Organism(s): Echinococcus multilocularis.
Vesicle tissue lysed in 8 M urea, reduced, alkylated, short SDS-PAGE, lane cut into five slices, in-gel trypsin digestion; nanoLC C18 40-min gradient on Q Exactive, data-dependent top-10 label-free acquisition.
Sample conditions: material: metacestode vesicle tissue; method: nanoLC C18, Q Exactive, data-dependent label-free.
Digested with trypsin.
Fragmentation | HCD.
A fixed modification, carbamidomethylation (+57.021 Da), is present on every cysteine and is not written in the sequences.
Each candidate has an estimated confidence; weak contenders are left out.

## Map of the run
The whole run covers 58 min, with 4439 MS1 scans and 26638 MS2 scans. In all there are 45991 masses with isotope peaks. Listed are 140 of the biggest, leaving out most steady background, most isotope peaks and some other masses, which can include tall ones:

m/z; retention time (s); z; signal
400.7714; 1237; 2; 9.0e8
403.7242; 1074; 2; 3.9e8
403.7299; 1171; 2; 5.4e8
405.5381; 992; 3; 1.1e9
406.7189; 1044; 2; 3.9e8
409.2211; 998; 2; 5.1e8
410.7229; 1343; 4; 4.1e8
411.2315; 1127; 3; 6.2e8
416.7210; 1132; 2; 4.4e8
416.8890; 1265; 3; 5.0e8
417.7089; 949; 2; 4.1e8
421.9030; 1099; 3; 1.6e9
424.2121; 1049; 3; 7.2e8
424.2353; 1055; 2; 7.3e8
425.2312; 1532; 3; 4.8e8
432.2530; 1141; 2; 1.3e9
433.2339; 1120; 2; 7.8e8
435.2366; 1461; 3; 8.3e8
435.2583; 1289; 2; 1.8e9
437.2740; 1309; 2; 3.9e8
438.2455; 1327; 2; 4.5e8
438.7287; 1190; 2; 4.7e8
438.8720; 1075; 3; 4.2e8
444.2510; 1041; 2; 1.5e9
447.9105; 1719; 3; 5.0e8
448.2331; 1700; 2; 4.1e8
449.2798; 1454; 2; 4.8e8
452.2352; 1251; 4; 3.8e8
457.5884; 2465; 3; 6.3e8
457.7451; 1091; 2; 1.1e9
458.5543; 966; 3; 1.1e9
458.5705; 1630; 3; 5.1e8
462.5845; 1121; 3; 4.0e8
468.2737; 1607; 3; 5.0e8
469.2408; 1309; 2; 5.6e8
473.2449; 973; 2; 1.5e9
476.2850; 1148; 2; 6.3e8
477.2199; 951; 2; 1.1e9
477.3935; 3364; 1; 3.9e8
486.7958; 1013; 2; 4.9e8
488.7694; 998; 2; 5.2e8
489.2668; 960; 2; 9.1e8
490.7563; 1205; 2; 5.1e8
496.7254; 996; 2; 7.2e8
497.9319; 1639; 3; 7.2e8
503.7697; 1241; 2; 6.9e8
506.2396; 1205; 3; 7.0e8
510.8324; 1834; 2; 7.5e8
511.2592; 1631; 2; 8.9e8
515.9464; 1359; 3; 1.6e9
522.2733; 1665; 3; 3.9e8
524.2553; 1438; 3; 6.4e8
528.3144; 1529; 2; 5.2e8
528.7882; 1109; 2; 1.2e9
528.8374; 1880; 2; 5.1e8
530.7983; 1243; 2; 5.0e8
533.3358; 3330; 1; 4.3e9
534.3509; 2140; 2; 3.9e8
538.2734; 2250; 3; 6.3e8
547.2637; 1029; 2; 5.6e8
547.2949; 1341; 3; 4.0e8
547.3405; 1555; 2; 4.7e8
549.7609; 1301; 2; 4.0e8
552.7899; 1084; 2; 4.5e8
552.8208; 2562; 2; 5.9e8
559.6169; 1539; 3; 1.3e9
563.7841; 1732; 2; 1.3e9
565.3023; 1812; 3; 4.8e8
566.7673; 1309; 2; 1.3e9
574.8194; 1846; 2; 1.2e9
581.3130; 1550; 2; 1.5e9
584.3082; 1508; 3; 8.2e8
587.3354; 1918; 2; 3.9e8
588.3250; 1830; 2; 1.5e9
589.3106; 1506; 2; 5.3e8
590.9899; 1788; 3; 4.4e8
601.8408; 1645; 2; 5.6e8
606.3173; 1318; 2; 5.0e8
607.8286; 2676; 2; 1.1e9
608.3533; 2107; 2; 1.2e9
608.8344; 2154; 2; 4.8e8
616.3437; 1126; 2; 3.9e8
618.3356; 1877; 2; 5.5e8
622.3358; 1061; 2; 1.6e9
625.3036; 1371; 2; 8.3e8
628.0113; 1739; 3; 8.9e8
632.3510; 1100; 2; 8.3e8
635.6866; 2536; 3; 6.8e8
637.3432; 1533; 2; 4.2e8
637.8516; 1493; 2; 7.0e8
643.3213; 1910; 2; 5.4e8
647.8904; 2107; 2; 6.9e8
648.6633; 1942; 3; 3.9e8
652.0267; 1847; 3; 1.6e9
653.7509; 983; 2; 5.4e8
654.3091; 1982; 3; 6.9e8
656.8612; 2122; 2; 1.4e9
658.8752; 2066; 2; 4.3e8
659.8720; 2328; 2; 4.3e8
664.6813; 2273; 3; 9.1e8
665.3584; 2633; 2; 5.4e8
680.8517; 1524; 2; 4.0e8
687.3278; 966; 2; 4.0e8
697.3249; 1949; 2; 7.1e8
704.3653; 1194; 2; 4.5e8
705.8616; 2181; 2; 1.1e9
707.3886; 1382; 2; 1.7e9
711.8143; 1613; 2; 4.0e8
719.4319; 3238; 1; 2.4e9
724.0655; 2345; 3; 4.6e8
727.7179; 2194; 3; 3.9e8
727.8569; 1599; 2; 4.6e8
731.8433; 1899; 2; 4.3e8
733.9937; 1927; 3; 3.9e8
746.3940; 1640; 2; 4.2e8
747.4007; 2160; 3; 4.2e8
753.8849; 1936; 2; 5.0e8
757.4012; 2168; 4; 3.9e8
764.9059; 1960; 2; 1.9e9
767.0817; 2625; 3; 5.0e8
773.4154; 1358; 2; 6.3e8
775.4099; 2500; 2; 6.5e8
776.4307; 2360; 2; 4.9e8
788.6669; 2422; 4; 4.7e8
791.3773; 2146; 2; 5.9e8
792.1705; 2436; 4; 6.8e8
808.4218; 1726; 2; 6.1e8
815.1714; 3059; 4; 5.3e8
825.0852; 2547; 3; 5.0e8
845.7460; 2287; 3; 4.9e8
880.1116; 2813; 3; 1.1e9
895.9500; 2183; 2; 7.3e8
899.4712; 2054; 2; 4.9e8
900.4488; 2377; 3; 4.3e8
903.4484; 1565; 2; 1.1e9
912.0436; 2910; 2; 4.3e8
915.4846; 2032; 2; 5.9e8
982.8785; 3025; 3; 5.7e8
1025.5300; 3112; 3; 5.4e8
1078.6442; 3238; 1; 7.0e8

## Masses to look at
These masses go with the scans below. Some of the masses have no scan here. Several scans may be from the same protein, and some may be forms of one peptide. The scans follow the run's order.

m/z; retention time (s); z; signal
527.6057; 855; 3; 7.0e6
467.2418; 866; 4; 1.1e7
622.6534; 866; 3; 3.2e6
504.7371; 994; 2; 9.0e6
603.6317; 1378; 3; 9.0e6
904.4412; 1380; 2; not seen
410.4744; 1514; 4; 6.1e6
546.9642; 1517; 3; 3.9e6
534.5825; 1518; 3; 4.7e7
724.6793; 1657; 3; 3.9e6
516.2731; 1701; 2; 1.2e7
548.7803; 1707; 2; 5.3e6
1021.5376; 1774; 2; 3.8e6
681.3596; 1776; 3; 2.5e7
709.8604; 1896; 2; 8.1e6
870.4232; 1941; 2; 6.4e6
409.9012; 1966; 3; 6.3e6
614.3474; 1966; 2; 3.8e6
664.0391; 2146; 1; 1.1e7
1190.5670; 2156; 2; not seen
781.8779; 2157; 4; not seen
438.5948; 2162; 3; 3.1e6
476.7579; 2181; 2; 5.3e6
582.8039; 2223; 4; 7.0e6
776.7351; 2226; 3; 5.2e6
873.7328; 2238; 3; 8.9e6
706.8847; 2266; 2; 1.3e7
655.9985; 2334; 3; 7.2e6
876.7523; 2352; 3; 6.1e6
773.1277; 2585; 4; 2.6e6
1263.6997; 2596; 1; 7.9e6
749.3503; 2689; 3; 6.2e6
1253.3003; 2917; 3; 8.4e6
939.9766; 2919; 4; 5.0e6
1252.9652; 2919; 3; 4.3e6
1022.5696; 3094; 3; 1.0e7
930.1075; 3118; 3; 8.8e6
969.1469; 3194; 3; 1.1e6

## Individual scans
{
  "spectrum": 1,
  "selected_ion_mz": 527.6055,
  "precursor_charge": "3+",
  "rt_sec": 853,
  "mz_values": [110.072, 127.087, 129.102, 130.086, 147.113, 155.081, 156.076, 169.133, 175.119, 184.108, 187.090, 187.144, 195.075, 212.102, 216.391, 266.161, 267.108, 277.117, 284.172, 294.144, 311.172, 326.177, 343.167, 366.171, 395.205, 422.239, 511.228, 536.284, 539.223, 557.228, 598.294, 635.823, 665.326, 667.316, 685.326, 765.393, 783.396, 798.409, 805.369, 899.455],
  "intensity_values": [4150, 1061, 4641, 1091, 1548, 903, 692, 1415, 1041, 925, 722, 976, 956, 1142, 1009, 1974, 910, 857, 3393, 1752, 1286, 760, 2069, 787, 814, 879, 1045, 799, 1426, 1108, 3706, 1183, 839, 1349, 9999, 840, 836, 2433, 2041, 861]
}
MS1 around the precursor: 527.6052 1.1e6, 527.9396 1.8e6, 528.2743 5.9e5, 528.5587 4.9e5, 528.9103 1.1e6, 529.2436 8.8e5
Proposed peptide: NPVKNETLSGQEHK (99%)
Annotated peaks:
110.072 → imm. H
129.102 → y1-H2O
130.086 → y1-NH3
147.113 → y1
184.108 → a2
195.075 → b2-NH3
212.102 → b2
266.161 → y2-H2O
267.108 → EH internal
284.172 → y2
294.144 → b3-NH3
311.172 → b3
343.167 → y6^2
395.205 → y3-H2O
422.239 → b4-NH3
536.284 → b5-NH3
598.294 → y5
635.823 → y11^2
665.326 → b6-NH3
667.316 → y6-H2O
685.326 → y6
765.393 → b7-H2O
783.396 → b7
798.409 → y7
899.455 → y8

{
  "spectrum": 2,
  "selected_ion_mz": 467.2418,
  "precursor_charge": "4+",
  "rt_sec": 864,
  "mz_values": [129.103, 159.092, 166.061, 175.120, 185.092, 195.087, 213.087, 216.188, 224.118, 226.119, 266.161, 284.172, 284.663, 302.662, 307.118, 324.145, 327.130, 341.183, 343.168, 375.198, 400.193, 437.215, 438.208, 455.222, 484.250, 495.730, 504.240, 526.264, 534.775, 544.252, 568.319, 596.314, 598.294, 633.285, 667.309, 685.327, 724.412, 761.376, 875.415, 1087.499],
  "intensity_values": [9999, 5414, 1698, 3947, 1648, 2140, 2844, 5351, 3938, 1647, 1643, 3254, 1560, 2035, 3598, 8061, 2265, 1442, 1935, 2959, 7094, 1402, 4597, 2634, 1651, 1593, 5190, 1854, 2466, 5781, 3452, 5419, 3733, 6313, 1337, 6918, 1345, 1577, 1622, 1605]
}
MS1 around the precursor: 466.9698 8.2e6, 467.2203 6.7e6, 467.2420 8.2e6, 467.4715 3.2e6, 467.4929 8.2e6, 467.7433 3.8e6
Compared with scan 1, this peptide measures about 285.14 Da heavier. Recurring here: that scan's y2, y5, y6 and y6^2. Moved by the same mass: that scan's b3 to 596.314 (b5 here).
Proposed peptide: ERNPVKNETLSGQEHK (99%)
Annotated peaks:
129.103 → y1-H2O
266.161 → y2-H2O
284.172 → y2
343.168 → y6^2
400.193 → b3
484.250 → b8^2
526.264 → b9-NH3^2
534.775 → b9^2
568.319 → a5
596.314 → b5
598.294 → y5
667.309 → y6-H2O
685.327 → y6
724.412 → b6
Another precursor seems to contribute: WHPDKNPDNKEEAER/4 at m/z 466.97, with y1 175.120, b2 324.145, y3 375.198, y4 504.240, y5 633.285, y6 761.376, b7 875.415, y9 1087.499

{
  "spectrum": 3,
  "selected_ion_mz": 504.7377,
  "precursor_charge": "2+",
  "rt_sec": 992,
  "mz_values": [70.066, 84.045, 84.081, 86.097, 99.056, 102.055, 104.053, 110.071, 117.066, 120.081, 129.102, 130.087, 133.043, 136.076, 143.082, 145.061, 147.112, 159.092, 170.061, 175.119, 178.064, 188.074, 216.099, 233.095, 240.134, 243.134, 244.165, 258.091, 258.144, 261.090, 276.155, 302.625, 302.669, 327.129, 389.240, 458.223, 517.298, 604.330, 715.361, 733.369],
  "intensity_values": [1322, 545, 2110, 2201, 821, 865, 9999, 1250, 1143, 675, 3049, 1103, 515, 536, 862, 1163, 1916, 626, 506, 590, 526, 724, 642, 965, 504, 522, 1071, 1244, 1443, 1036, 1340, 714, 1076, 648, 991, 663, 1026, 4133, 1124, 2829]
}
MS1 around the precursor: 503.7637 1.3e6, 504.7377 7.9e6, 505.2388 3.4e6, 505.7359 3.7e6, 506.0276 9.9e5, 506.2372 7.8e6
Proposed peptide: GSMESGALEK (99%)
Annotated peaks:
84.045 → imm. E-H2O
84.081 → imm. K-NH3
86.097 → imm. L/I
102.055 → imm. E
104.053 → imm. M
117.066 → a2
129.102 → y1-H2O
130.087 → y1-NH3
145.061 → b2
147.112 → y1
216.099 → SGA internal
233.095 → ME-CO internal
243.134 → LE internal
258.091 → b3-H2O
258.144 → y2-H2O
261.090 → ME internal
276.155 → y2
302.669 → y6^2
389.240 → y3
517.298 → y5
604.330 → y6
715.361 → y7-H2O
733.369 → y7

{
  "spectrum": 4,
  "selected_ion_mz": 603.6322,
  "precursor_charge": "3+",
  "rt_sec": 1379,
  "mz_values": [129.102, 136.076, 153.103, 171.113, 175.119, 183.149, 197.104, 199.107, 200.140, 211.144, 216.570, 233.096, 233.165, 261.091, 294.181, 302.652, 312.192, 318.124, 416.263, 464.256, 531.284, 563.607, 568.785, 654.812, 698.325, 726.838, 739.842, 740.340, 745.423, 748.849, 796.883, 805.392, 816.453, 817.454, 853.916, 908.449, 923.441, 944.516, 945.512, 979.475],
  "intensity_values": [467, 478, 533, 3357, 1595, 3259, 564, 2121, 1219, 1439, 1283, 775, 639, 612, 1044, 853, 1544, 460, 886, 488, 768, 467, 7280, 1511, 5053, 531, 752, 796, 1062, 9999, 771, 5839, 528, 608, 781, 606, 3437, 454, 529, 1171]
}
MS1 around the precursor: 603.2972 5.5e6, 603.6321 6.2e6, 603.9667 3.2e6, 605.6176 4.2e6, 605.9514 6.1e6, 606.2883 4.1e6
Proposed peptide: TPLTSGDGRPTLYNCR picked at isotope +1 (99%)
Annotated peaks:
136.076 → imm. Y
171.113 → a2
175.119 → y1
183.149 → PL-CO internal
199.107 → b2
211.144 → PL internal
294.181 → b3-H2O
312.192 → b3
318.124 → y2-NH3
568.785 → y9^2
654.812 → y11^2
698.325 → y12^2
739.842 → y13-H2O^2
740.340 → y13-NH3^2
748.849 → y13^2
796.883 → y14-NH3^2
805.392 → y14^2
853.916 → y15^2
923.441 → y7

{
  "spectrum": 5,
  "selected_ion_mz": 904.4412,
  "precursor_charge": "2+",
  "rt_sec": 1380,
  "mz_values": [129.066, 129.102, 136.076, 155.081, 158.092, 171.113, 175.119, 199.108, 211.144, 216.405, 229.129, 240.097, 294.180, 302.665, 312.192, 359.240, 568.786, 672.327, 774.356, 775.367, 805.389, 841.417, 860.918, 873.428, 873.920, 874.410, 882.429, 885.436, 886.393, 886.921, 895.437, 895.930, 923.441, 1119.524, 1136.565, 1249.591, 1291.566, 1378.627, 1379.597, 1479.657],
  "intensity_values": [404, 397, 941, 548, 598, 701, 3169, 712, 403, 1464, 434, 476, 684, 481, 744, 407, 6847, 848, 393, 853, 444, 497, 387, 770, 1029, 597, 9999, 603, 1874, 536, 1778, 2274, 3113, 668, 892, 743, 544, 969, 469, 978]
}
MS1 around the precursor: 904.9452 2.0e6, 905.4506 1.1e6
Proposed peptide: TPLTSGDGRPTLYNCR (90%)
Annotated peaks:
136.076 → imm. Y
158.092 → y1-NH3
171.113 → a2
175.119 → y1
199.108 → b2
211.144 → PL internal
294.180 → b3-H2O
312.192 → b3
568.786 → y9^2
672.327 → b7
805.389 → y14^2
885.436 → b9
895.437 → parent-H2O^2
895.930 → parent-NH3^2
923.441 → y7
1136.565 → y9
1378.627 → y12-NH3
1479.657 → y13-NH3

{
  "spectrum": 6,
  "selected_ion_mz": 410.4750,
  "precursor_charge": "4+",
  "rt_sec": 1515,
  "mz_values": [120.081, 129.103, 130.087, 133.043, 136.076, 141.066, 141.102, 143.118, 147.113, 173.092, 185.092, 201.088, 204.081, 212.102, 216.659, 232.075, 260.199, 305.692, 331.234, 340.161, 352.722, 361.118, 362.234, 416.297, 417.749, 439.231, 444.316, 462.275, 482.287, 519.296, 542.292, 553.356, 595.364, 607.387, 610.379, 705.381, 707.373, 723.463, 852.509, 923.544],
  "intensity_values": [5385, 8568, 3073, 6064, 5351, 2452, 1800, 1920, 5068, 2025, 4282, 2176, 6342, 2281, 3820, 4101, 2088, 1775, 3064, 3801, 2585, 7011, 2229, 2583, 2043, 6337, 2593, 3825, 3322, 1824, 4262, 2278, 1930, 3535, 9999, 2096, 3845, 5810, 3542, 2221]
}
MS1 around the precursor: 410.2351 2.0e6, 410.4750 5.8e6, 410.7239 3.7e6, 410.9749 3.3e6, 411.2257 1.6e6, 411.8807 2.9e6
Proposed peptide: VGTAGAVCAEIGHLRK (99%)
Annotated peaks:
129.103 → a2
130.087 → y1-NH3
133.043 → imm. C(cam)
147.113 → y1
173.092 → TA internal
201.088 → AE internal
204.081 → CA-CO internal
232.075 → CA internal
305.692 → y5^2
361.118 → CAE internal
362.234 → y6^2
416.297 → y3
417.749 → y7-H2O^2
439.231 → b6-H2O
462.275 → y8^2
542.292 → y9^2
553.356 → y4
610.379 → y5
723.463 → y6
852.509 → y7
923.544 → y8

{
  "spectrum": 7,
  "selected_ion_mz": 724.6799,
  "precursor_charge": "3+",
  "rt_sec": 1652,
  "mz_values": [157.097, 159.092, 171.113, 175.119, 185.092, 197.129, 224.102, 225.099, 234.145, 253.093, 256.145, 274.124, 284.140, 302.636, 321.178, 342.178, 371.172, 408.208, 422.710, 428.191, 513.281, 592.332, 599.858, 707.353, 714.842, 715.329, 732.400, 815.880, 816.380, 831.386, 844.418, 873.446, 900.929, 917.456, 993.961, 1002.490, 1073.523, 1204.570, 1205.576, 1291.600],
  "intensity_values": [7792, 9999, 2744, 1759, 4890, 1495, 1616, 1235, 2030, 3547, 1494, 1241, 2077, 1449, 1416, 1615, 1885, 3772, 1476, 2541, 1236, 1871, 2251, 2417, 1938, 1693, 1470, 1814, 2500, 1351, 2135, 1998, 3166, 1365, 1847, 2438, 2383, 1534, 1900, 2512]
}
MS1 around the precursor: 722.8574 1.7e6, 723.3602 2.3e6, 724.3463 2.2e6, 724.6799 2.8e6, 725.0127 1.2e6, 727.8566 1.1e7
Proposed peptide: SPWGITTHSMASAHDAISSSK picked at isotope +1 (99%)
Annotated peaks:
157.097 → a2
159.092 → imm. W
171.113 → GI internal
185.092 → b2
225.099 → HS internal
234.145 → y2
253.093 → HD internal
256.145 → PW-CO internal
284.140 → PW internal
321.178 → y3
371.172 → b3
408.208 → y4
422.710 → y8^2
428.191 → b4
592.332 → y6
707.353 → y7
714.842 → y14^2
815.880 → y16^2
816.380 → y16^2 iso1
844.418 → y8
900.929 → y18^2
993.961 → y19^2
1002.490 → y10
1073.523 → y11
1204.570 → y12
1205.576 → y12 iso1
1291.600 → y13

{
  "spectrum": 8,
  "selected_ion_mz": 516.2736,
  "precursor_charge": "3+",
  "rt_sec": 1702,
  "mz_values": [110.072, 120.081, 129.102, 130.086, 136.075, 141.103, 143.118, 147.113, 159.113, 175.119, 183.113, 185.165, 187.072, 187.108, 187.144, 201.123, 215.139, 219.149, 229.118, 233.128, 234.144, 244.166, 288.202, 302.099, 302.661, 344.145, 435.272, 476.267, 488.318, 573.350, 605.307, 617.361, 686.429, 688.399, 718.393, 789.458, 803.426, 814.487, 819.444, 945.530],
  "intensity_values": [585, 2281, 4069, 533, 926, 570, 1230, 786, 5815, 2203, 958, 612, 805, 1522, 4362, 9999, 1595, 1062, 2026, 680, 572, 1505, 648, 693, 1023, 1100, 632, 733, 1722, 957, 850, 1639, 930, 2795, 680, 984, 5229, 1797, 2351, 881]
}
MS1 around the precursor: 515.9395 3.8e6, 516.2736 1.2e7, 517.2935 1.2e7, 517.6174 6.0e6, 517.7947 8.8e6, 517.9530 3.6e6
Proposed peptide: SVLDGEMGAINGVRK picked at isotope +1 (90%)
Annotated peaks:
129.102 → y1-H2O
130.086 → y1-NH3
147.113 → y1
159.113 → a2
187.108 → b2
573.350 → y5
686.429 → y6
814.487 → y8
945.530 → y9

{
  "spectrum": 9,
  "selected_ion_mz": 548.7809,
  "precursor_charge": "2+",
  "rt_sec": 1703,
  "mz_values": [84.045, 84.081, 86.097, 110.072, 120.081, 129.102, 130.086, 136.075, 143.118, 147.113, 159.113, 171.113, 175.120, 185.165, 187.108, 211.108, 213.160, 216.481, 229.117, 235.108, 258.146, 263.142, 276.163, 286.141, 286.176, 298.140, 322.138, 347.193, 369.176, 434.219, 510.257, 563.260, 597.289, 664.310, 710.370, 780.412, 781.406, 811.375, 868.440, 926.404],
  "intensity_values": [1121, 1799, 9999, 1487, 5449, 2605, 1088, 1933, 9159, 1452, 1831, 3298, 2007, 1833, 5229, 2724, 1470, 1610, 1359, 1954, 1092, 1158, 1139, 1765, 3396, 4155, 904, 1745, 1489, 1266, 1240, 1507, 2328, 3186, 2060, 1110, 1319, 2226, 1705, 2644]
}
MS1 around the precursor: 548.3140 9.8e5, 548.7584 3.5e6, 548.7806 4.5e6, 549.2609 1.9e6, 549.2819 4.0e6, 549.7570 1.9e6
Proposed peptide: [+42.0106]-SVSAISYAEK (99%)
Annotated peaks:
84.045 → imm. E-H2O
84.081 → imm. K-NH3
86.097 → imm. L/I
129.102 → y1-H2O
130.086 → y1-NH3
136.075 → imm. Y
147.113 → y1
211.108 → b2-H2O
229.117 → b2
258.146 → y2-H2O
298.140 → b3-H2O
322.138 → SYA internal
347.193 → y3
369.176 → b4-H2O
510.257 → y4
597.289 → y5
710.370 → y6
781.406 → y7
868.440 → y8

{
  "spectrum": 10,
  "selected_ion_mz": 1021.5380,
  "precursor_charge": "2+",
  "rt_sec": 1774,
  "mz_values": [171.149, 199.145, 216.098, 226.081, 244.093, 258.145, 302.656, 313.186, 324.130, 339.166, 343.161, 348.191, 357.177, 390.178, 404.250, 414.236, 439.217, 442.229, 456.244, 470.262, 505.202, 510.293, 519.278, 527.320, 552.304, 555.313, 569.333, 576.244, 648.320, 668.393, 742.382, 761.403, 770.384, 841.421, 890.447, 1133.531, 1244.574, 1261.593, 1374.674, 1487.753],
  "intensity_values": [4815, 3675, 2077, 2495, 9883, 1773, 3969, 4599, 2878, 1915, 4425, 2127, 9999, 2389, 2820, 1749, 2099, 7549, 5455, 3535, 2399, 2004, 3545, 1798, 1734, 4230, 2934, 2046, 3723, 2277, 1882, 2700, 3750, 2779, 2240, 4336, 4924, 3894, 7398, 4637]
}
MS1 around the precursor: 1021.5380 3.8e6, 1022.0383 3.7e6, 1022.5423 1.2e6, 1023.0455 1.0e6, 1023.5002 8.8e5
Proposed peptide: VVNELLLQNEEIEDKEK (99%)
Annotated peaks:
171.149 → a2
199.145 → b2
216.098 → NE-CO internal
226.081 → NE-H2O internal
244.093 → NE internal
258.145 → y2-H2O
313.186 → b3
339.166 → NEL-H2O internal
343.161 → VNE internal
357.177 → NEL internal
404.250 → y3
414.236 → a4
442.229 → b4
456.244 → VNEL internal
470.262 → NELL internal
519.278 → y4
527.320 → a5
555.313 → b5
648.320 → y5
668.393 → b6
761.403 → y6
890.447 → y7
1133.531 → y9
1244.574 → y10-NH3
1261.593 → y10
1374.674 → y11
1487.753 → y12

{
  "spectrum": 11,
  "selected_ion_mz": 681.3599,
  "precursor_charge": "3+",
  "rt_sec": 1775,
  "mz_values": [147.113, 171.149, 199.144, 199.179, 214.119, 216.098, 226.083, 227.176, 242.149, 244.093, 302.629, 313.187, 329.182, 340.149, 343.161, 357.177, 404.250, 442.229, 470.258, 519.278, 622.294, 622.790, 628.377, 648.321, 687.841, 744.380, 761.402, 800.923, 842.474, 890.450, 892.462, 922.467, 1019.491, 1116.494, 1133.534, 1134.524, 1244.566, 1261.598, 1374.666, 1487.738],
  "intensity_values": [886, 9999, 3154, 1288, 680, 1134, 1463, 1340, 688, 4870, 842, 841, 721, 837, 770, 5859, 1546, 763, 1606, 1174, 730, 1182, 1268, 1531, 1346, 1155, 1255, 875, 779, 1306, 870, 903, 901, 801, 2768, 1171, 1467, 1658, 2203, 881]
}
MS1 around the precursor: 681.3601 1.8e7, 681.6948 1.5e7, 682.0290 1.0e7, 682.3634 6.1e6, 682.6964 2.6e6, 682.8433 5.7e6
The same neutral mass as scan 10, in a different charge state and at about the same time. Recurring here: scan 10's y3, y4, y5, y6, y7, y9, y10 and y11.
Proposed peptide: VVNELLLQNEEIEDKEK (99%)
Annotated peaks:
147.113 → y1
171.149 → a2
199.144 → b2
199.179 → LL-CO internal
214.119 → VN internal
216.098 → NE-CO internal
226.083 → NE-H2O internal
227.176 → LL internal
242.149 → LQ internal
244.093 → NE internal
313.187 → b3
343.161 → VNE internal
357.177 → NEL internal
404.250 → y3
442.229 → b4
470.258 → NELL internal
519.278 → y4
622.294 → y10-H2O^2
622.790 → y10-NH3^2
648.321 → y5
687.841 → y11^2
744.380 → y12^2
761.402 → y6
800.923 → y13^2
890.450 → y7
922.467 → y15^2
1019.491 → y8
1116.494 → y9-NH3
1133.534 → y9
1244.566 → y10-NH3
1261.598 → y10
1374.666 → y11

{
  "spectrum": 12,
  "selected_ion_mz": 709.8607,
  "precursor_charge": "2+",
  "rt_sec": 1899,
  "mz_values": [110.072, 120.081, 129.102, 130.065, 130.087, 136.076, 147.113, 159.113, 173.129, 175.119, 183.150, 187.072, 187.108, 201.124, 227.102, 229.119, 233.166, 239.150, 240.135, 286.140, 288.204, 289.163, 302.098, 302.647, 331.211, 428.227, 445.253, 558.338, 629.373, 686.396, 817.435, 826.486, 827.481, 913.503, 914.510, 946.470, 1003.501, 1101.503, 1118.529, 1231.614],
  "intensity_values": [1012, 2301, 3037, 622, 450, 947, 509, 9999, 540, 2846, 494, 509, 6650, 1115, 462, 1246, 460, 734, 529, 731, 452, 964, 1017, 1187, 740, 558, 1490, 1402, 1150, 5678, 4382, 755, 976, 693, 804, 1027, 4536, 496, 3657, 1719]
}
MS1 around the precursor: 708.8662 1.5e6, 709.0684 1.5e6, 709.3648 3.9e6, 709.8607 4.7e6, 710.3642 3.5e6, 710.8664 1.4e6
Proposed peptide: SVLDGEMGAINGVR picked at isotope +1 (99%)
Annotated peaks:
159.113 → a2
175.119 → y1
187.072 → GE internal
187.108 → b2
201.124 → LD-CO internal
229.119 → LD internal
286.140 → LDG internal
302.098 → DGE internal
331.211 → y3
428.227 → y4-NH3
445.253 → y4
558.338 → y5
629.373 → y6
686.396 → y7
817.435 → y8
946.470 → y9
1003.501 → y10
1101.503 → y11-NH3
1118.529 → y11
1231.614 → y12

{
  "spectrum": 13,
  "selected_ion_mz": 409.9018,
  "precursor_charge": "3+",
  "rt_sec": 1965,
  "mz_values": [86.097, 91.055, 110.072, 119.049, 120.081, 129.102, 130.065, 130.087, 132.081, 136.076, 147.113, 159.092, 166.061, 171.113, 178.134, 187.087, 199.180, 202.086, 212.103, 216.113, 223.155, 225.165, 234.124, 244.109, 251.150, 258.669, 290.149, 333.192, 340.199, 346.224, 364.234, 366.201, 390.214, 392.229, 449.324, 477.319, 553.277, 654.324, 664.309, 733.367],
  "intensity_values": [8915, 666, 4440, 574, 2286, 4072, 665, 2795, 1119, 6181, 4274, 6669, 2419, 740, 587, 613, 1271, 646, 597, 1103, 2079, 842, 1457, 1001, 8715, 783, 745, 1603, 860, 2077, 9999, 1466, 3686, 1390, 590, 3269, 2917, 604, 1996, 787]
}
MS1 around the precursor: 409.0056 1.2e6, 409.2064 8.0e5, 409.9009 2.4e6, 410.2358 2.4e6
Proposed peptide: IHLLPTYGWK (99%)
Annotated peaks:
86.097 → imm. L/I
110.072 → imm. H
129.102 → y1-H2O
130.087 → y1-NH3
136.076 → imm. Y
147.113 → y1
159.092 → imm. W
216.113 → GW-CO internal
223.155 → a2
244.109 → GW internal
251.150 → b2
333.192 → y2
346.224 → b3-H2O
364.234 → b3
390.214 → y3
449.324 → a4
477.319 → b4
553.277 → y4
654.324 → y5
733.367 → y6-H2O

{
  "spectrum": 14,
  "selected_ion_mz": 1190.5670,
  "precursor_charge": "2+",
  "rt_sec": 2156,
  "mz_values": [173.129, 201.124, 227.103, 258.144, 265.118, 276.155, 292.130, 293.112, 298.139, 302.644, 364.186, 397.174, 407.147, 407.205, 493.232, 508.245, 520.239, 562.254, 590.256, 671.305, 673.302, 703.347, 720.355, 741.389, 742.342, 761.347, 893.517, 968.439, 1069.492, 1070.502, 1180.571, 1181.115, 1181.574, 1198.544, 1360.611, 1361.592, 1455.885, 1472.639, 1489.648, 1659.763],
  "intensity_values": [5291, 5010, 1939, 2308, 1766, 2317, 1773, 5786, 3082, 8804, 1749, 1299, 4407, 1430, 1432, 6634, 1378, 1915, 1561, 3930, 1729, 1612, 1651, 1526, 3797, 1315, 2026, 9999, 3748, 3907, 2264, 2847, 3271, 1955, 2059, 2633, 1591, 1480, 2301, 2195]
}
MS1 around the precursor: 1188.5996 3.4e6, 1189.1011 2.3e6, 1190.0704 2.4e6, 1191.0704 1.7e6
Proposed peptide: TVYENLGLQYQ[+0.9840]TPEAYTMEK picked at isotope +1 (90%)
Annotated peaks:
173.129 → a2
201.124 → b2
227.103 → PE internal
258.144 → y2-H2O
265.118 → YT internal
276.155 → y2
292.130 → QY internal
293.112 → YE internal
298.139 → PEA internal
364.186 → b3
493.232 → b4
508.245 → y4
520.239 → YENL internal
562.254 → PEAYT internal
671.305 → y5
720.355 → b6
742.342 → y6
968.439 → y8
1069.492 → y9
1070.502 → y9 iso1
1181.574 → b10
1198.544 → y10
1361.592 → y11
1472.639 → y12-NH3
1489.648 → y12
1659.763 → y14

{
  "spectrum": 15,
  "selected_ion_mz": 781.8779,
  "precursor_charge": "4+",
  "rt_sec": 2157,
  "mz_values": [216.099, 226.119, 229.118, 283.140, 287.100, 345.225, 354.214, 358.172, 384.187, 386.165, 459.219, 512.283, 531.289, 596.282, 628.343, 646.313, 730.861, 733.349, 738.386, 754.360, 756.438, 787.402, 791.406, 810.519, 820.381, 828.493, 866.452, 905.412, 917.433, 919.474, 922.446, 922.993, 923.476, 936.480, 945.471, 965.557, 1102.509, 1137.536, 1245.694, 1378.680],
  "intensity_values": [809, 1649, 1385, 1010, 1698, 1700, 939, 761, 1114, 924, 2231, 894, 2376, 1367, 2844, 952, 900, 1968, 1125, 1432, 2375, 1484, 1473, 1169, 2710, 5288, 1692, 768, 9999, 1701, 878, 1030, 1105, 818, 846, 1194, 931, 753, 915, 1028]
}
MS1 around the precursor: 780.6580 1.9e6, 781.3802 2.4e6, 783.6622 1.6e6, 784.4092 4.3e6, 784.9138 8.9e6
Proposed peptide: TGPQKPGFKDEAGFLLDSMGQPSSDADAVR picked at isotope +3 (90%)
Annotated peaks:
226.119 → PQ internal
229.118 → LD internal
283.140 → GPQ internal
345.225 → y3
354.214 → PQK internal
358.172 → y7-H2O^2
384.187 → b4
459.219 → y9^2
512.283 → b5
531.289 → y5
646.313 → y6
730.861 → b14^2
733.349 → y7
787.402 → b15^2
820.381 → y8
917.433 → y9
1102.509 → y11

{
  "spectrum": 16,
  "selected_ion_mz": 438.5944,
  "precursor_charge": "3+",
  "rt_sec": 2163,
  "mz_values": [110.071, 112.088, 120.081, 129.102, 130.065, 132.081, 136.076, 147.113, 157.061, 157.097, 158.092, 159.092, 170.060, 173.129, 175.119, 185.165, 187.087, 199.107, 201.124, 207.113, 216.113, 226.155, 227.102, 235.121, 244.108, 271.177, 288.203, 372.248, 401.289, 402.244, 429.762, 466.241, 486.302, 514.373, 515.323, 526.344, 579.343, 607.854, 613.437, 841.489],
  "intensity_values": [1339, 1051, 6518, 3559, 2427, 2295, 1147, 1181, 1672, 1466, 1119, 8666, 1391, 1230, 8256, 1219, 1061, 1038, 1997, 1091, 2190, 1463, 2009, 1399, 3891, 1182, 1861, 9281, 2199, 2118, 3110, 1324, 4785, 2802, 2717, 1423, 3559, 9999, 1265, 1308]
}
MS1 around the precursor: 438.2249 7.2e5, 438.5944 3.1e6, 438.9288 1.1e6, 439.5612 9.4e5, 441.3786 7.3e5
Proposed peptide: GREDLLSRVIR (55%); else GRELDLSRVIR (10%); else another sequence or form (35%)
Annotated peaks under the best match:
112.088 → imm. R-NH3
158.092 → y1-NH3
175.119 → y1
271.177 → y2-NH3
288.203 → y2
372.248 → y6^2
486.302 → y8^2
526.344 → y4-NH3

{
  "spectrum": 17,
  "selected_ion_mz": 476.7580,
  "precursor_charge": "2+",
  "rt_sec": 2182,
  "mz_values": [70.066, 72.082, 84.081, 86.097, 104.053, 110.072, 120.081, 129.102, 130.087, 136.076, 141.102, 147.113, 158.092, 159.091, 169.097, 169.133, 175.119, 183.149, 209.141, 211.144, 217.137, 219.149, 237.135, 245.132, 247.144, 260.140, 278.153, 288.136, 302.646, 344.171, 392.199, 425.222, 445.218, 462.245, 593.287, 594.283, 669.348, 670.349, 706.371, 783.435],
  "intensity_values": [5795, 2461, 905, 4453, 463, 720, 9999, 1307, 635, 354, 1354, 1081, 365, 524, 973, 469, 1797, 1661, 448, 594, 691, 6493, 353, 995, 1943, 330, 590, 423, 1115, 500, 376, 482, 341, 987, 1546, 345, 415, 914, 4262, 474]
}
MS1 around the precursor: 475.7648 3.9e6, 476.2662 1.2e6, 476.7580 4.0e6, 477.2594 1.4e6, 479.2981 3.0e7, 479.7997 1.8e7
Proposed peptide: FVLMTWR (99%)
Annotated peaks:
72.082 → imm. V
86.097 → imm. L/I
104.053 → imm. M
120.081 → imm. F
158.092 → y1-NH3
159.091 → imm. W
175.119 → y1
217.137 → LM-CO internal
219.149 → a2
245.132 → LM internal
247.144 → b2
260.140 → TW-CO internal
288.136 → TW internal
344.171 → y2-NH3
445.218 → y3-NH3
462.245 → y3
593.287 → y4
706.371 → y5

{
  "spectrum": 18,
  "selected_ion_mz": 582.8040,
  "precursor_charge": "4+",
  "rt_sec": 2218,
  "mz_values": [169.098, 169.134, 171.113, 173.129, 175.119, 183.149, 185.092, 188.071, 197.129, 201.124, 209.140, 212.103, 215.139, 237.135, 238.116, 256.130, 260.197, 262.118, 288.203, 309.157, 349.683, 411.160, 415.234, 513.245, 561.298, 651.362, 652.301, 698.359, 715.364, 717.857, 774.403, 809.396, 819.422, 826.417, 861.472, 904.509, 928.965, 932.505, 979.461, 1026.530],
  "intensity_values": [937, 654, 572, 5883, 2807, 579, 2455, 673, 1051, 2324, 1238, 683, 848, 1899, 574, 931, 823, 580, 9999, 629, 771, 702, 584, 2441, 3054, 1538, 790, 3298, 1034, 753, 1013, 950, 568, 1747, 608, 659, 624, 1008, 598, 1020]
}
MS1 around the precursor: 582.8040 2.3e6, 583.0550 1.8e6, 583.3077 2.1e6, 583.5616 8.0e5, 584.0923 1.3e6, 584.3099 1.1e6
Proposed peptide: SPAYMRPLSIWSIQHSADLR (90%)
Annotated peaks:
169.098 → PA internal
173.129 → LS-CO internal
175.119 → y1
185.092 → b2
201.124 → LS internal
238.116 → b3-H2O
256.130 → b3
288.203 → y2
349.683 → y6^2
411.160 → HSAD internal
561.298 → y5
698.359 → y6
809.396 → y7-NH3
826.417 → y7
1026.530 → y9

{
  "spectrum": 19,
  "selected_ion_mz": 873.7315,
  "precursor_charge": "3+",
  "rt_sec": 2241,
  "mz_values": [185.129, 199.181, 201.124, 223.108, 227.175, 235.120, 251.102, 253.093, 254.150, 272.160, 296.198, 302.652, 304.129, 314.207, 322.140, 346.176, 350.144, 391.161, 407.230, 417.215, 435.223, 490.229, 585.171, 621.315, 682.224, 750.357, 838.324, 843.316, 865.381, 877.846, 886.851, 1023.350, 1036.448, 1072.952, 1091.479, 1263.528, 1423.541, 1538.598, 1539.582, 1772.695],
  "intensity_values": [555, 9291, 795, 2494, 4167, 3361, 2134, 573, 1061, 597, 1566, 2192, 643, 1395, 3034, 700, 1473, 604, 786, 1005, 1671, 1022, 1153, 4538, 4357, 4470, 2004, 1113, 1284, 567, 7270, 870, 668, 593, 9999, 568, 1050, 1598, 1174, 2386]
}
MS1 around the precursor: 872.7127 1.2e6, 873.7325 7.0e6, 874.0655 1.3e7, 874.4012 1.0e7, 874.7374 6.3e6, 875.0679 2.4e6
Proposed peptide: ILSYALSVPHDCGDPEDEPWYR (99%)
Annotated peaks:
185.129 → AL internal
199.181 → a2
201.124 → LS internal
223.108 → SY-CO internal
227.175 → b2
235.120 → PH internal
251.102 → SY internal
253.093 → HD internal
254.150 → ALS-H2O internal
272.160 → ALS internal
296.198 → b3-H2O
304.129 → SYA-H2O internal
314.207 → b3
322.140 → SYA internal
350.144 → PHD internal
435.223 → LSYA internal
621.315 → y4
682.224 → PHDCGD internal
750.357 → y5
838.324 → y13^2
865.381 → y6
877.846 → y14-H2O^2
886.851 → y14^2
1036.448 → y17^2
1091.479 → y8
1263.528 → y10
1538.598 → y12
1772.695 → y14

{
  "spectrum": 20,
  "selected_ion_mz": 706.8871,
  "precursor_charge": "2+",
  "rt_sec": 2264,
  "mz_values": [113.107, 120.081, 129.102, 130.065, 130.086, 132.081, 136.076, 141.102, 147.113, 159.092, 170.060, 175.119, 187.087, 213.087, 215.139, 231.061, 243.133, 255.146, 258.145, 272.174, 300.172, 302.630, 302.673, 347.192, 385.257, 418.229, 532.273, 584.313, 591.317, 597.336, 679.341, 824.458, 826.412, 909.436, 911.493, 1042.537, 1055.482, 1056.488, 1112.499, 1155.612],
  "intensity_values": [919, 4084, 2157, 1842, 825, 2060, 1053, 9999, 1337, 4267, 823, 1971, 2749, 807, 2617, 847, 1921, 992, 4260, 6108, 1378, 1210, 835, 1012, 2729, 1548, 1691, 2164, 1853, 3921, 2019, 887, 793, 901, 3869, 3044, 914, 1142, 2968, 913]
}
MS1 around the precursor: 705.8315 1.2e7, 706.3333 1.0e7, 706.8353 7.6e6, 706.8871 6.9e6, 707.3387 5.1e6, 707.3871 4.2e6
Proposed peptide: SGILMSNLPDIPR (90%)
Annotated peaks:
175.119 → y1
255.146 → y2-NH3
258.145 → b3
272.174 → y2
385.257 → y3
597.336 → y5
824.458 → y7
911.493 → y8
1042.537 → y9
1155.612 → y10

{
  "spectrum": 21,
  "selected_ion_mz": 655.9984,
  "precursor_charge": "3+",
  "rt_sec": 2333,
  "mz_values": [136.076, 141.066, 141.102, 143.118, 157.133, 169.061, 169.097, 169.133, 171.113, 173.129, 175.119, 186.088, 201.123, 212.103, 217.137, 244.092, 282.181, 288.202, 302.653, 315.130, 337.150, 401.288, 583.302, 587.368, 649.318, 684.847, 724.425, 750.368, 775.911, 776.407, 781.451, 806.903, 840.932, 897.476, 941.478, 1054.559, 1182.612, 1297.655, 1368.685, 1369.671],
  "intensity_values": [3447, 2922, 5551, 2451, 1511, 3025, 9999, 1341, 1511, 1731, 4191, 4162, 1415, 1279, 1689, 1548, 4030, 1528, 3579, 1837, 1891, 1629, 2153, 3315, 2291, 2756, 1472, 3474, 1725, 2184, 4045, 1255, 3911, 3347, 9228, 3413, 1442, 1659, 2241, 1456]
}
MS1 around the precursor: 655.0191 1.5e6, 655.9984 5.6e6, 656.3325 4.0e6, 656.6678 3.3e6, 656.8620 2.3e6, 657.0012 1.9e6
Proposed peptide: ANPAIMADQICGHWLLR (99%)
Annotated peaks:
141.102 → PA-CO internal
169.061 → b2-NH3
169.097 → PA internal
175.119 → y1
186.088 → b2
212.103 → NP internal
244.092 → DQ internal
282.181 → PAI internal
288.202 → y2
315.130 → ADQ internal
337.150 → b4-NH3
401.288 → y3
583.302 → y9-NH3^2
587.368 → y4
684.847 → y11^2
724.425 → y5
750.368 → y12^2
781.451 → y6
806.903 → y13^2
941.478 → y7
1054.559 → y8
1182.612 → y9
1297.655 → y10
1368.685 → y11

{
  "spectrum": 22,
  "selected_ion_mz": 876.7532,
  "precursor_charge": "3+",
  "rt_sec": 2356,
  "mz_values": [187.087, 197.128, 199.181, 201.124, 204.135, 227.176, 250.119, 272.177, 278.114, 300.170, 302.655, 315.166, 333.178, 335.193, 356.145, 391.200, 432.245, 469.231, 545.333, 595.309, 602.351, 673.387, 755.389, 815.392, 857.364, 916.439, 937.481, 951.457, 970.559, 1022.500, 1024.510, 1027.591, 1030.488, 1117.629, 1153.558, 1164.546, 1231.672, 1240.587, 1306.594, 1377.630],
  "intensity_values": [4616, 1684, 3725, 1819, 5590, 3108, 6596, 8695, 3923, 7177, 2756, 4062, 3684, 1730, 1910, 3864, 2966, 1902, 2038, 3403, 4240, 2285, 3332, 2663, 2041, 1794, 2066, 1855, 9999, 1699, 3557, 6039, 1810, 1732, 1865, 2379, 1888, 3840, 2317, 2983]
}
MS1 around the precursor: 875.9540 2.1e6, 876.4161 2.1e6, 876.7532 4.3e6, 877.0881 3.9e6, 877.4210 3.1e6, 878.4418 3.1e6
Proposed peptide: LWTDLGQEGHLAFENTGYYVEGK picked at isotope +1 (90%)
Annotated peaks:
204.135 → y2
272.177 → a2
300.170 → b2
315.166 → y3-H2O
333.178 → y3
432.245 → y4
595.309 → y5
815.392 → y7
916.439 → y8
1030.488 → y9
1164.546 → y21^2
1306.594 → y11
1377.630 → y12

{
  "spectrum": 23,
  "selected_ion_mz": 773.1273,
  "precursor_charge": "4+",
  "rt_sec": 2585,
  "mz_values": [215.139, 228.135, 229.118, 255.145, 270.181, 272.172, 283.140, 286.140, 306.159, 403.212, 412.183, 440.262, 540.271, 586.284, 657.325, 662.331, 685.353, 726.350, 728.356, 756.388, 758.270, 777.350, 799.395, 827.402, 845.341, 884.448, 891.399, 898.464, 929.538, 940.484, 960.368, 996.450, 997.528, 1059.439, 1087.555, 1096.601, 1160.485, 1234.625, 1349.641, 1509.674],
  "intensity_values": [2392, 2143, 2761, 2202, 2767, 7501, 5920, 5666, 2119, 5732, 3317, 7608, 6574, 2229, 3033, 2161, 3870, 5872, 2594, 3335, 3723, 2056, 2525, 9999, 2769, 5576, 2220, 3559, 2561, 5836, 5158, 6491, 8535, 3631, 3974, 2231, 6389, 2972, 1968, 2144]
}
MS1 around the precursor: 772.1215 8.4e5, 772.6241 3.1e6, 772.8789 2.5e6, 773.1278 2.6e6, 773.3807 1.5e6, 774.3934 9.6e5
Proposed peptide: VVAAAGGKDDLVPGQEACDFFLTWHMPR picked at isotope +2 (99%)
Annotated peaks:
215.139 → LT internal
229.118 → DL internal
255.145 → y2-NH3
270.181 → b3
272.172 → y2
283.140 → PGQ internal
403.212 → y3
412.183 → PGQE internal
540.271 → y4
726.350 → y5
827.402 → y6
884.448 → b10
940.484 → y7
996.450 → y16^2
997.528 → b11
1087.555 → y8
1096.601 → b12
1234.625 → y9
1349.641 → y10
1509.674 → y11

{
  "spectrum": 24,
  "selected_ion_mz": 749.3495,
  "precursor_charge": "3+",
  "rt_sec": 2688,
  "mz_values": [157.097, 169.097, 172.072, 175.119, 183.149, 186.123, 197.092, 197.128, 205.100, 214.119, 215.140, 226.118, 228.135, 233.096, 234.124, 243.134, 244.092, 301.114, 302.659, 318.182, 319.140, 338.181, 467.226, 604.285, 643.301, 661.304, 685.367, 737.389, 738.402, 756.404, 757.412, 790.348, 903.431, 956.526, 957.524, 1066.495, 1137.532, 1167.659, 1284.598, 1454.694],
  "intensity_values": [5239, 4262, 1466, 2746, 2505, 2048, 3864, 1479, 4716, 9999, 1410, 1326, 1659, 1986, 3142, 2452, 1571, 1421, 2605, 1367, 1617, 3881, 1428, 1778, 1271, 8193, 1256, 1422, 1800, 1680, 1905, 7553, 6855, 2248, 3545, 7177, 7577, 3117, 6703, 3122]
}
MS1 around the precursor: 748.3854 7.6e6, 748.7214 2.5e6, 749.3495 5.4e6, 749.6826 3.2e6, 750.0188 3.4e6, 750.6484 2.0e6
Proposed peptide: VNFGNEMGLFAYLEGHEYR (99%)
Annotated peaks:
172.072 → GN internal
175.119 → y1
186.123 → a2
197.092 → b2-NH3
214.119 → b2
215.140 → LE-CO internal
243.134 → LE internal
244.092 → NE internal
301.114 → GNE internal
318.182 → GLF internal
319.140 → NFG internal
338.181 → y2
467.226 → y3
604.285 → y4
643.301 → y5-H2O
790.348 → y6
903.431 → y7
1066.495 → y8
1137.532 → y9
1284.598 → y10
1454.694 → y12

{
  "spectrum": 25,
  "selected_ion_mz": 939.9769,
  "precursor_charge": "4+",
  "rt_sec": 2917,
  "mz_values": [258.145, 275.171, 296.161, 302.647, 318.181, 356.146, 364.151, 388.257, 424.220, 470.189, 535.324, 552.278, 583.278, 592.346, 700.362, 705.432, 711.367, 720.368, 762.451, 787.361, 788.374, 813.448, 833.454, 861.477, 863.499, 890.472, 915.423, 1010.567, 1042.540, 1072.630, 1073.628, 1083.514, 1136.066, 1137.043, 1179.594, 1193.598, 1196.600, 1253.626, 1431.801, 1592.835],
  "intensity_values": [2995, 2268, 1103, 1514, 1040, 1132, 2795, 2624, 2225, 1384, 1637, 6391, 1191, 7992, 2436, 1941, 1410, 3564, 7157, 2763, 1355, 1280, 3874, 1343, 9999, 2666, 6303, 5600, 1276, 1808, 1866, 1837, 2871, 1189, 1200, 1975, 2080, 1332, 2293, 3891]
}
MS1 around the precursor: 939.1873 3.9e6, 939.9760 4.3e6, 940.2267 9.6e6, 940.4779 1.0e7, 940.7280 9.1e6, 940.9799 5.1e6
Proposed peptide: SFEPPTQQPAIGFSSVESFKPEENLFTGIGFLQK (90%)
Annotated peaks:
258.145 → y2-NH3
275.171 → y2
296.161 → PPT internal
318.181 → IGF internal
356.146 → PEE internal
364.151 → b3
388.257 → y3
424.220 → PPTQ internal
470.189 → PEEN internal
535.324 → y4
552.278 → PPTQQ internal
592.346 → y5
705.432 → y6
762.451 → y7
787.361 → b7
863.499 → y8
915.423 → b8
1010.567 → y9
1042.540 → y18^2
1083.514 → b10
1196.600 → b11
1253.626 → b12
1592.835 → y14

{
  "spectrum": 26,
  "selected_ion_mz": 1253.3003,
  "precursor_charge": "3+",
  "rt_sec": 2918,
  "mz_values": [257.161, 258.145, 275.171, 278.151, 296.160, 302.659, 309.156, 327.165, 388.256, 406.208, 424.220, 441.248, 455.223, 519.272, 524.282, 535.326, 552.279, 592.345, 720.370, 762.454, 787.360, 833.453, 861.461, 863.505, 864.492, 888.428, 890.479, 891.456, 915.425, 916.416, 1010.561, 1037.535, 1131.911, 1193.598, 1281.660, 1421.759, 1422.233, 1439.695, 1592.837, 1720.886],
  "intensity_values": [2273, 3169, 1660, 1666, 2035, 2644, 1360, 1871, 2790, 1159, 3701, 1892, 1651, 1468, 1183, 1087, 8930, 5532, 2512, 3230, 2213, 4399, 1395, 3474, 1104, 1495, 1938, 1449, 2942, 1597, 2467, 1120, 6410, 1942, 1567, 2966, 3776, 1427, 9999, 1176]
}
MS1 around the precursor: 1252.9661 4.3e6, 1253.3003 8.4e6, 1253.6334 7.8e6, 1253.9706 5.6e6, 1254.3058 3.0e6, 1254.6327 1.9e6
Proposed peptide: SFEPPTQQPAIGFSSVESFKPEENLFTGIGFLQK picked at isotope +1 (55%); else SFEPPTQQPAIGFSSVESFKPEEN[+0.9840]LFTGIGFLQK (10%); else another sequence or form (35%)
Annotated peaks under the best match:
257.161 → y2-H2O
258.145 → y2-NH3
275.171 → y2
278.151 → PPT-H2O internal
296.160 → PPT internal
309.156 → PTQ-H2O internal
327.165 → PTQ internal
388.256 → y3
424.220 → PPTQ internal
455.223 → PTQQ internal
535.326 → y4
552.279 → PPTQQ internal
592.345 → y5
762.454 → y7
787.360 → b7
863.505 → y8
915.425 → b8
1010.561 → y9
1421.759 → y26^2
1592.837 → y14

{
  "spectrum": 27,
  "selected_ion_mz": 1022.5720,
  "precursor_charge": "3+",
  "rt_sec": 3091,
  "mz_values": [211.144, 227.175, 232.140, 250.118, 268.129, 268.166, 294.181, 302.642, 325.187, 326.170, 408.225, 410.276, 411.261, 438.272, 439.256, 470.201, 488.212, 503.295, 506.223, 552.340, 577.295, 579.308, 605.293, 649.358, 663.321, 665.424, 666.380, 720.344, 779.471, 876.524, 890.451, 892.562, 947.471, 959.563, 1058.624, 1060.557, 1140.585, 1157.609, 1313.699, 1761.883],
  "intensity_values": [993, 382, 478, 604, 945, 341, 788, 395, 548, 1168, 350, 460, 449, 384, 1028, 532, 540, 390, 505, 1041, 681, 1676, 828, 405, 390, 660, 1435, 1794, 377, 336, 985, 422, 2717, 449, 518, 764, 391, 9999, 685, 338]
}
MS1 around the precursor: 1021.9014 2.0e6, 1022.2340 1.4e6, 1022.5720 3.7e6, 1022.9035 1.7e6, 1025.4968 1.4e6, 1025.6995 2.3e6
Proposed peptide: LLPIDILNPLTVPSTYGVPLGGIGCGTIGR picked at isotope +2 (90%)
Annotated peaks:
211.144 → LP internal
227.175 → b2
232.140 → y2
268.166 → PLG internal
325.187 → LNP internal
326.170 → PID internal
411.261 → PLTV internal
438.272 → ILNP internal
439.256 → LPID internal
503.295 → y5
506.223 → PSTYG internal
552.340 → b5
579.308 → y12^2
605.293 → PSTYGV internal
663.321 → y6
665.424 → b6
666.380 → PIDILN internal
720.344 → y7
890.451 → y9
947.471 → y10
1060.557 → y11
1140.585 → y12-NH3
1157.609 → y12
1313.699 → y14
1761.883 → y18

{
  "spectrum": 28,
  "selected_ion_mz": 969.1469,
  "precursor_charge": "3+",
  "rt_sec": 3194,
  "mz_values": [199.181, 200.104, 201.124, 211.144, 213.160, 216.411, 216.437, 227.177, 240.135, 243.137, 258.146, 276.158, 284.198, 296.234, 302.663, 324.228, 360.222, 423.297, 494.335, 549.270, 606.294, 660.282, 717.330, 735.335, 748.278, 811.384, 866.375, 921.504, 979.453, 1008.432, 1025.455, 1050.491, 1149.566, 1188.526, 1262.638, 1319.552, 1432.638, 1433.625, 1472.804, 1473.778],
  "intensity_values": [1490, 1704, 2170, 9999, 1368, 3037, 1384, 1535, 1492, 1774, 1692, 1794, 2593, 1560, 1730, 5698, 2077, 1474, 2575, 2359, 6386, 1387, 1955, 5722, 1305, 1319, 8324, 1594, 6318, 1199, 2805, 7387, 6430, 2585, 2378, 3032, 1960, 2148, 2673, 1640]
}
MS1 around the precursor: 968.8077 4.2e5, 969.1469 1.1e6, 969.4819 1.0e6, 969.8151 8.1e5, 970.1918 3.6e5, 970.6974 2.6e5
Proposed peptide: VTGDDNYLFYMLPLIVAIMEGCLEK picked at isotope +1 (99%)
Annotated peaks:
199.181 → LI-CO internal
201.124 → b2
211.144 → LP internal
213.160 → IV internal
227.177 → LI internal
240.135 → b3-H2O
258.146 → b3
276.158 → y2
284.198 → IVA internal
324.228 → LPL internal
423.297 → PLIV internal
494.335 → PLIVA internal
549.270 → y4
606.294 → y5
717.330 → y6-H2O
735.335 → y6
748.278 → b7-NH3
866.375 → y7
979.453 → y8
1008.432 → b9-NH3
1025.455 → b9
1050.491 → y9
1149.566 → y10
1188.526 → b10
1262.638 → y11
1319.552 → b11
1432.638 → b12
1472.804 → y13

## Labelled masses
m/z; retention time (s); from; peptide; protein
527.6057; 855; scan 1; NPVKNETLSGQEHK; Non lysosomal glucosylceramidase (A0A068YFZ6)
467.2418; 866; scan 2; ERNPVKNETLSGQEHK; Non lysosomal glucosylceramidase (A0A068YFZ6)
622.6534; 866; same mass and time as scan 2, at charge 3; ERNPVKNETLSGQEHK; Non lysosomal glucosylceramidase (A0A068YFZ6)
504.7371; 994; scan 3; GSMESGALEK; Anoctamin (A0A087W085)
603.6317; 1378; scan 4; TPLTSGDGRPTLYNCR picked at isotope +1; Anoctamin (A0A087W085)
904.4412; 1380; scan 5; TPLTSGDGRPTLYNCR; Anoctamin (A0A087W085)
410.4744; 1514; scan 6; VGTAGAVCAEIGHLRK; Non lysosomal glucosylceramidase (A0A068YFZ6)
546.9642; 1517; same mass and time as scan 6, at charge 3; VGTAGAVCAEIGHLRK; Non lysosomal glucosylceramidase (A0A068YFZ6)
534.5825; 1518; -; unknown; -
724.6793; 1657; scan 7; SPWGITTHSMASAHDAISSSK picked at isotope +1; Non lysosomal glucosylceramidase (A0A068YFZ6)
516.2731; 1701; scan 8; SVLDGEMGAINGVRK picked at isotope +1; Non lysosomal glucosylceramidase (A0A068YFZ6)
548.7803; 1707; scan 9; [+42.0106]-SVSAISYAEK; Non lysosomal glucosylceramidase (A0A068YFZ6)
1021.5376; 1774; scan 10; VVNELLLQNEEIEDKEK; Anoctamin (A0A087W085)
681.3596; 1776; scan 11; VVNELLLQNEEIEDKEK; Anoctamin (A0A087W085)
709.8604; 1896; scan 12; SVLDGEMGAINGVR picked at isotope +1; Non lysosomal glucosylceramidase (A0A068YFZ6)
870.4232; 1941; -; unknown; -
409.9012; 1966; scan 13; IHLLPTYGWK; Non lysosomal glucosylceramidase (A0A068YFZ6)
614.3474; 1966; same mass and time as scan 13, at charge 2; IHLLPTYGWK; Non lysosomal glucosylceramidase (A0A068YFZ6)
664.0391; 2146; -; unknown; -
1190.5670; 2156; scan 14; TVYENLGLQYQ[+0.9840]TPEAYTMEK picked at isotope +1; Non lysosomal glucosylceramidase (A0A068YFZ6)
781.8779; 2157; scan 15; TGPQKPGFKDEAGFLLDSMGQPSSDADAVR picked at isotope +3; Anoctamin (A0A087W085)
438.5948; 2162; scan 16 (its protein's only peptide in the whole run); GREDLLSRVIR (uncertain); HEAT and Armadillo domain containing protein (A0A068YLE4), if the peptide is right (rests on one peptide)
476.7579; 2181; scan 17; FVLMTWR; Non lysosomal glucosylceramidase (A0A068YFZ6)
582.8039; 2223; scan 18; SPAYMRPLSIWSIQHSADLR; Non lysosomal glucosylceramidase (A0A068YFZ6)
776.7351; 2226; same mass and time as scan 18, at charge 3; SPAYMRPLSIWSIQHSADLR; Non lysosomal glucosylceramidase (A0A068YFZ6)
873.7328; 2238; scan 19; ILSYALSVPHDCGDPEDEPWYR; Non lysosomal glucosylceramidase (A0A068YFZ6)
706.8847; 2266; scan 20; SGILMSNLPDIPR; Non lysosomal glucosylceramidase (A0A068YFZ6)
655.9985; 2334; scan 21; ANPAIMADQICGHWLLR; Non lysosomal glucosylceramidase (A0A068YFZ6)
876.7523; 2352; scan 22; LWTDLGQEGHLAFENTGYYVEGK picked at isotope +1; Non lysosomal glucosylceramidase (A0A068YFZ6)
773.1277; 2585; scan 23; VVAAAGGKDDLVPGQEACDFFLTWHMPR picked at isotope +2; Non lysosomal glucosylceramidase (A0A068YFZ6)
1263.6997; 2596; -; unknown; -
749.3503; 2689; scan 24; VNFGNEMGLFAYLEGHEYR; Non lysosomal glucosylceramidase (A0A068YFZ6)
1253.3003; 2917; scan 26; SFEPPTQQPAIGFSSVESFKPEENLFTGIGFLQK picked at isotope +1 (uncertain); Anoctamin (A0A087W085), if the peptide is right
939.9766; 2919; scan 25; SFEPPTQQPAIGFSSVESFKPEENLFTGIGFLQK; Anoctamin (A0A087W085)
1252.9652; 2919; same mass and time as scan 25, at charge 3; SFEPPTQQPAIGFSSVESFKPEENLFTGIGFLQK; Anoctamin (A0A087W085)
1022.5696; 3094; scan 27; LLPIDILNPLTVPSTYGVPLGGIGCGTIGR picked at isotope +2; Non lysosomal glucosylceramidase (A0A068YFZ6)
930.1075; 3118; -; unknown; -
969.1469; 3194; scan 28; VTGDDNYLFYMLPLIVAIMEGCLEK picked at isotope +1; Non lysosomal glucosylceramidase (A0A068YFZ6)

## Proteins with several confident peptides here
- Scans 1, 2, 6, 7, 8, 9, 12, 13, 14, 17, 18, 19, 20, 21, 22, 23, 24, 27 and 28: 19 peptides of Non lysosomal glucosylceramidase (EmuJ_000876700, A0A068YFZ6). These scans cover residues 2-21, 39-51, 67-96, 242-257, 332-375, 392-419, 579-597, 652-673, 692-698, 702-726, 779-794, 825-841, 870-884, 928-947 and 951-970 of its 984 residues.
- Scans 3, 4, 5, 10, 11, 15 and 25: 5 peptides of Anoctamin (EmuJ_000175600, A0A087W085). These scans cover residues 100-129, 741-766 and 980-1030 of its 1030 residues. Scan 26 may belong here too.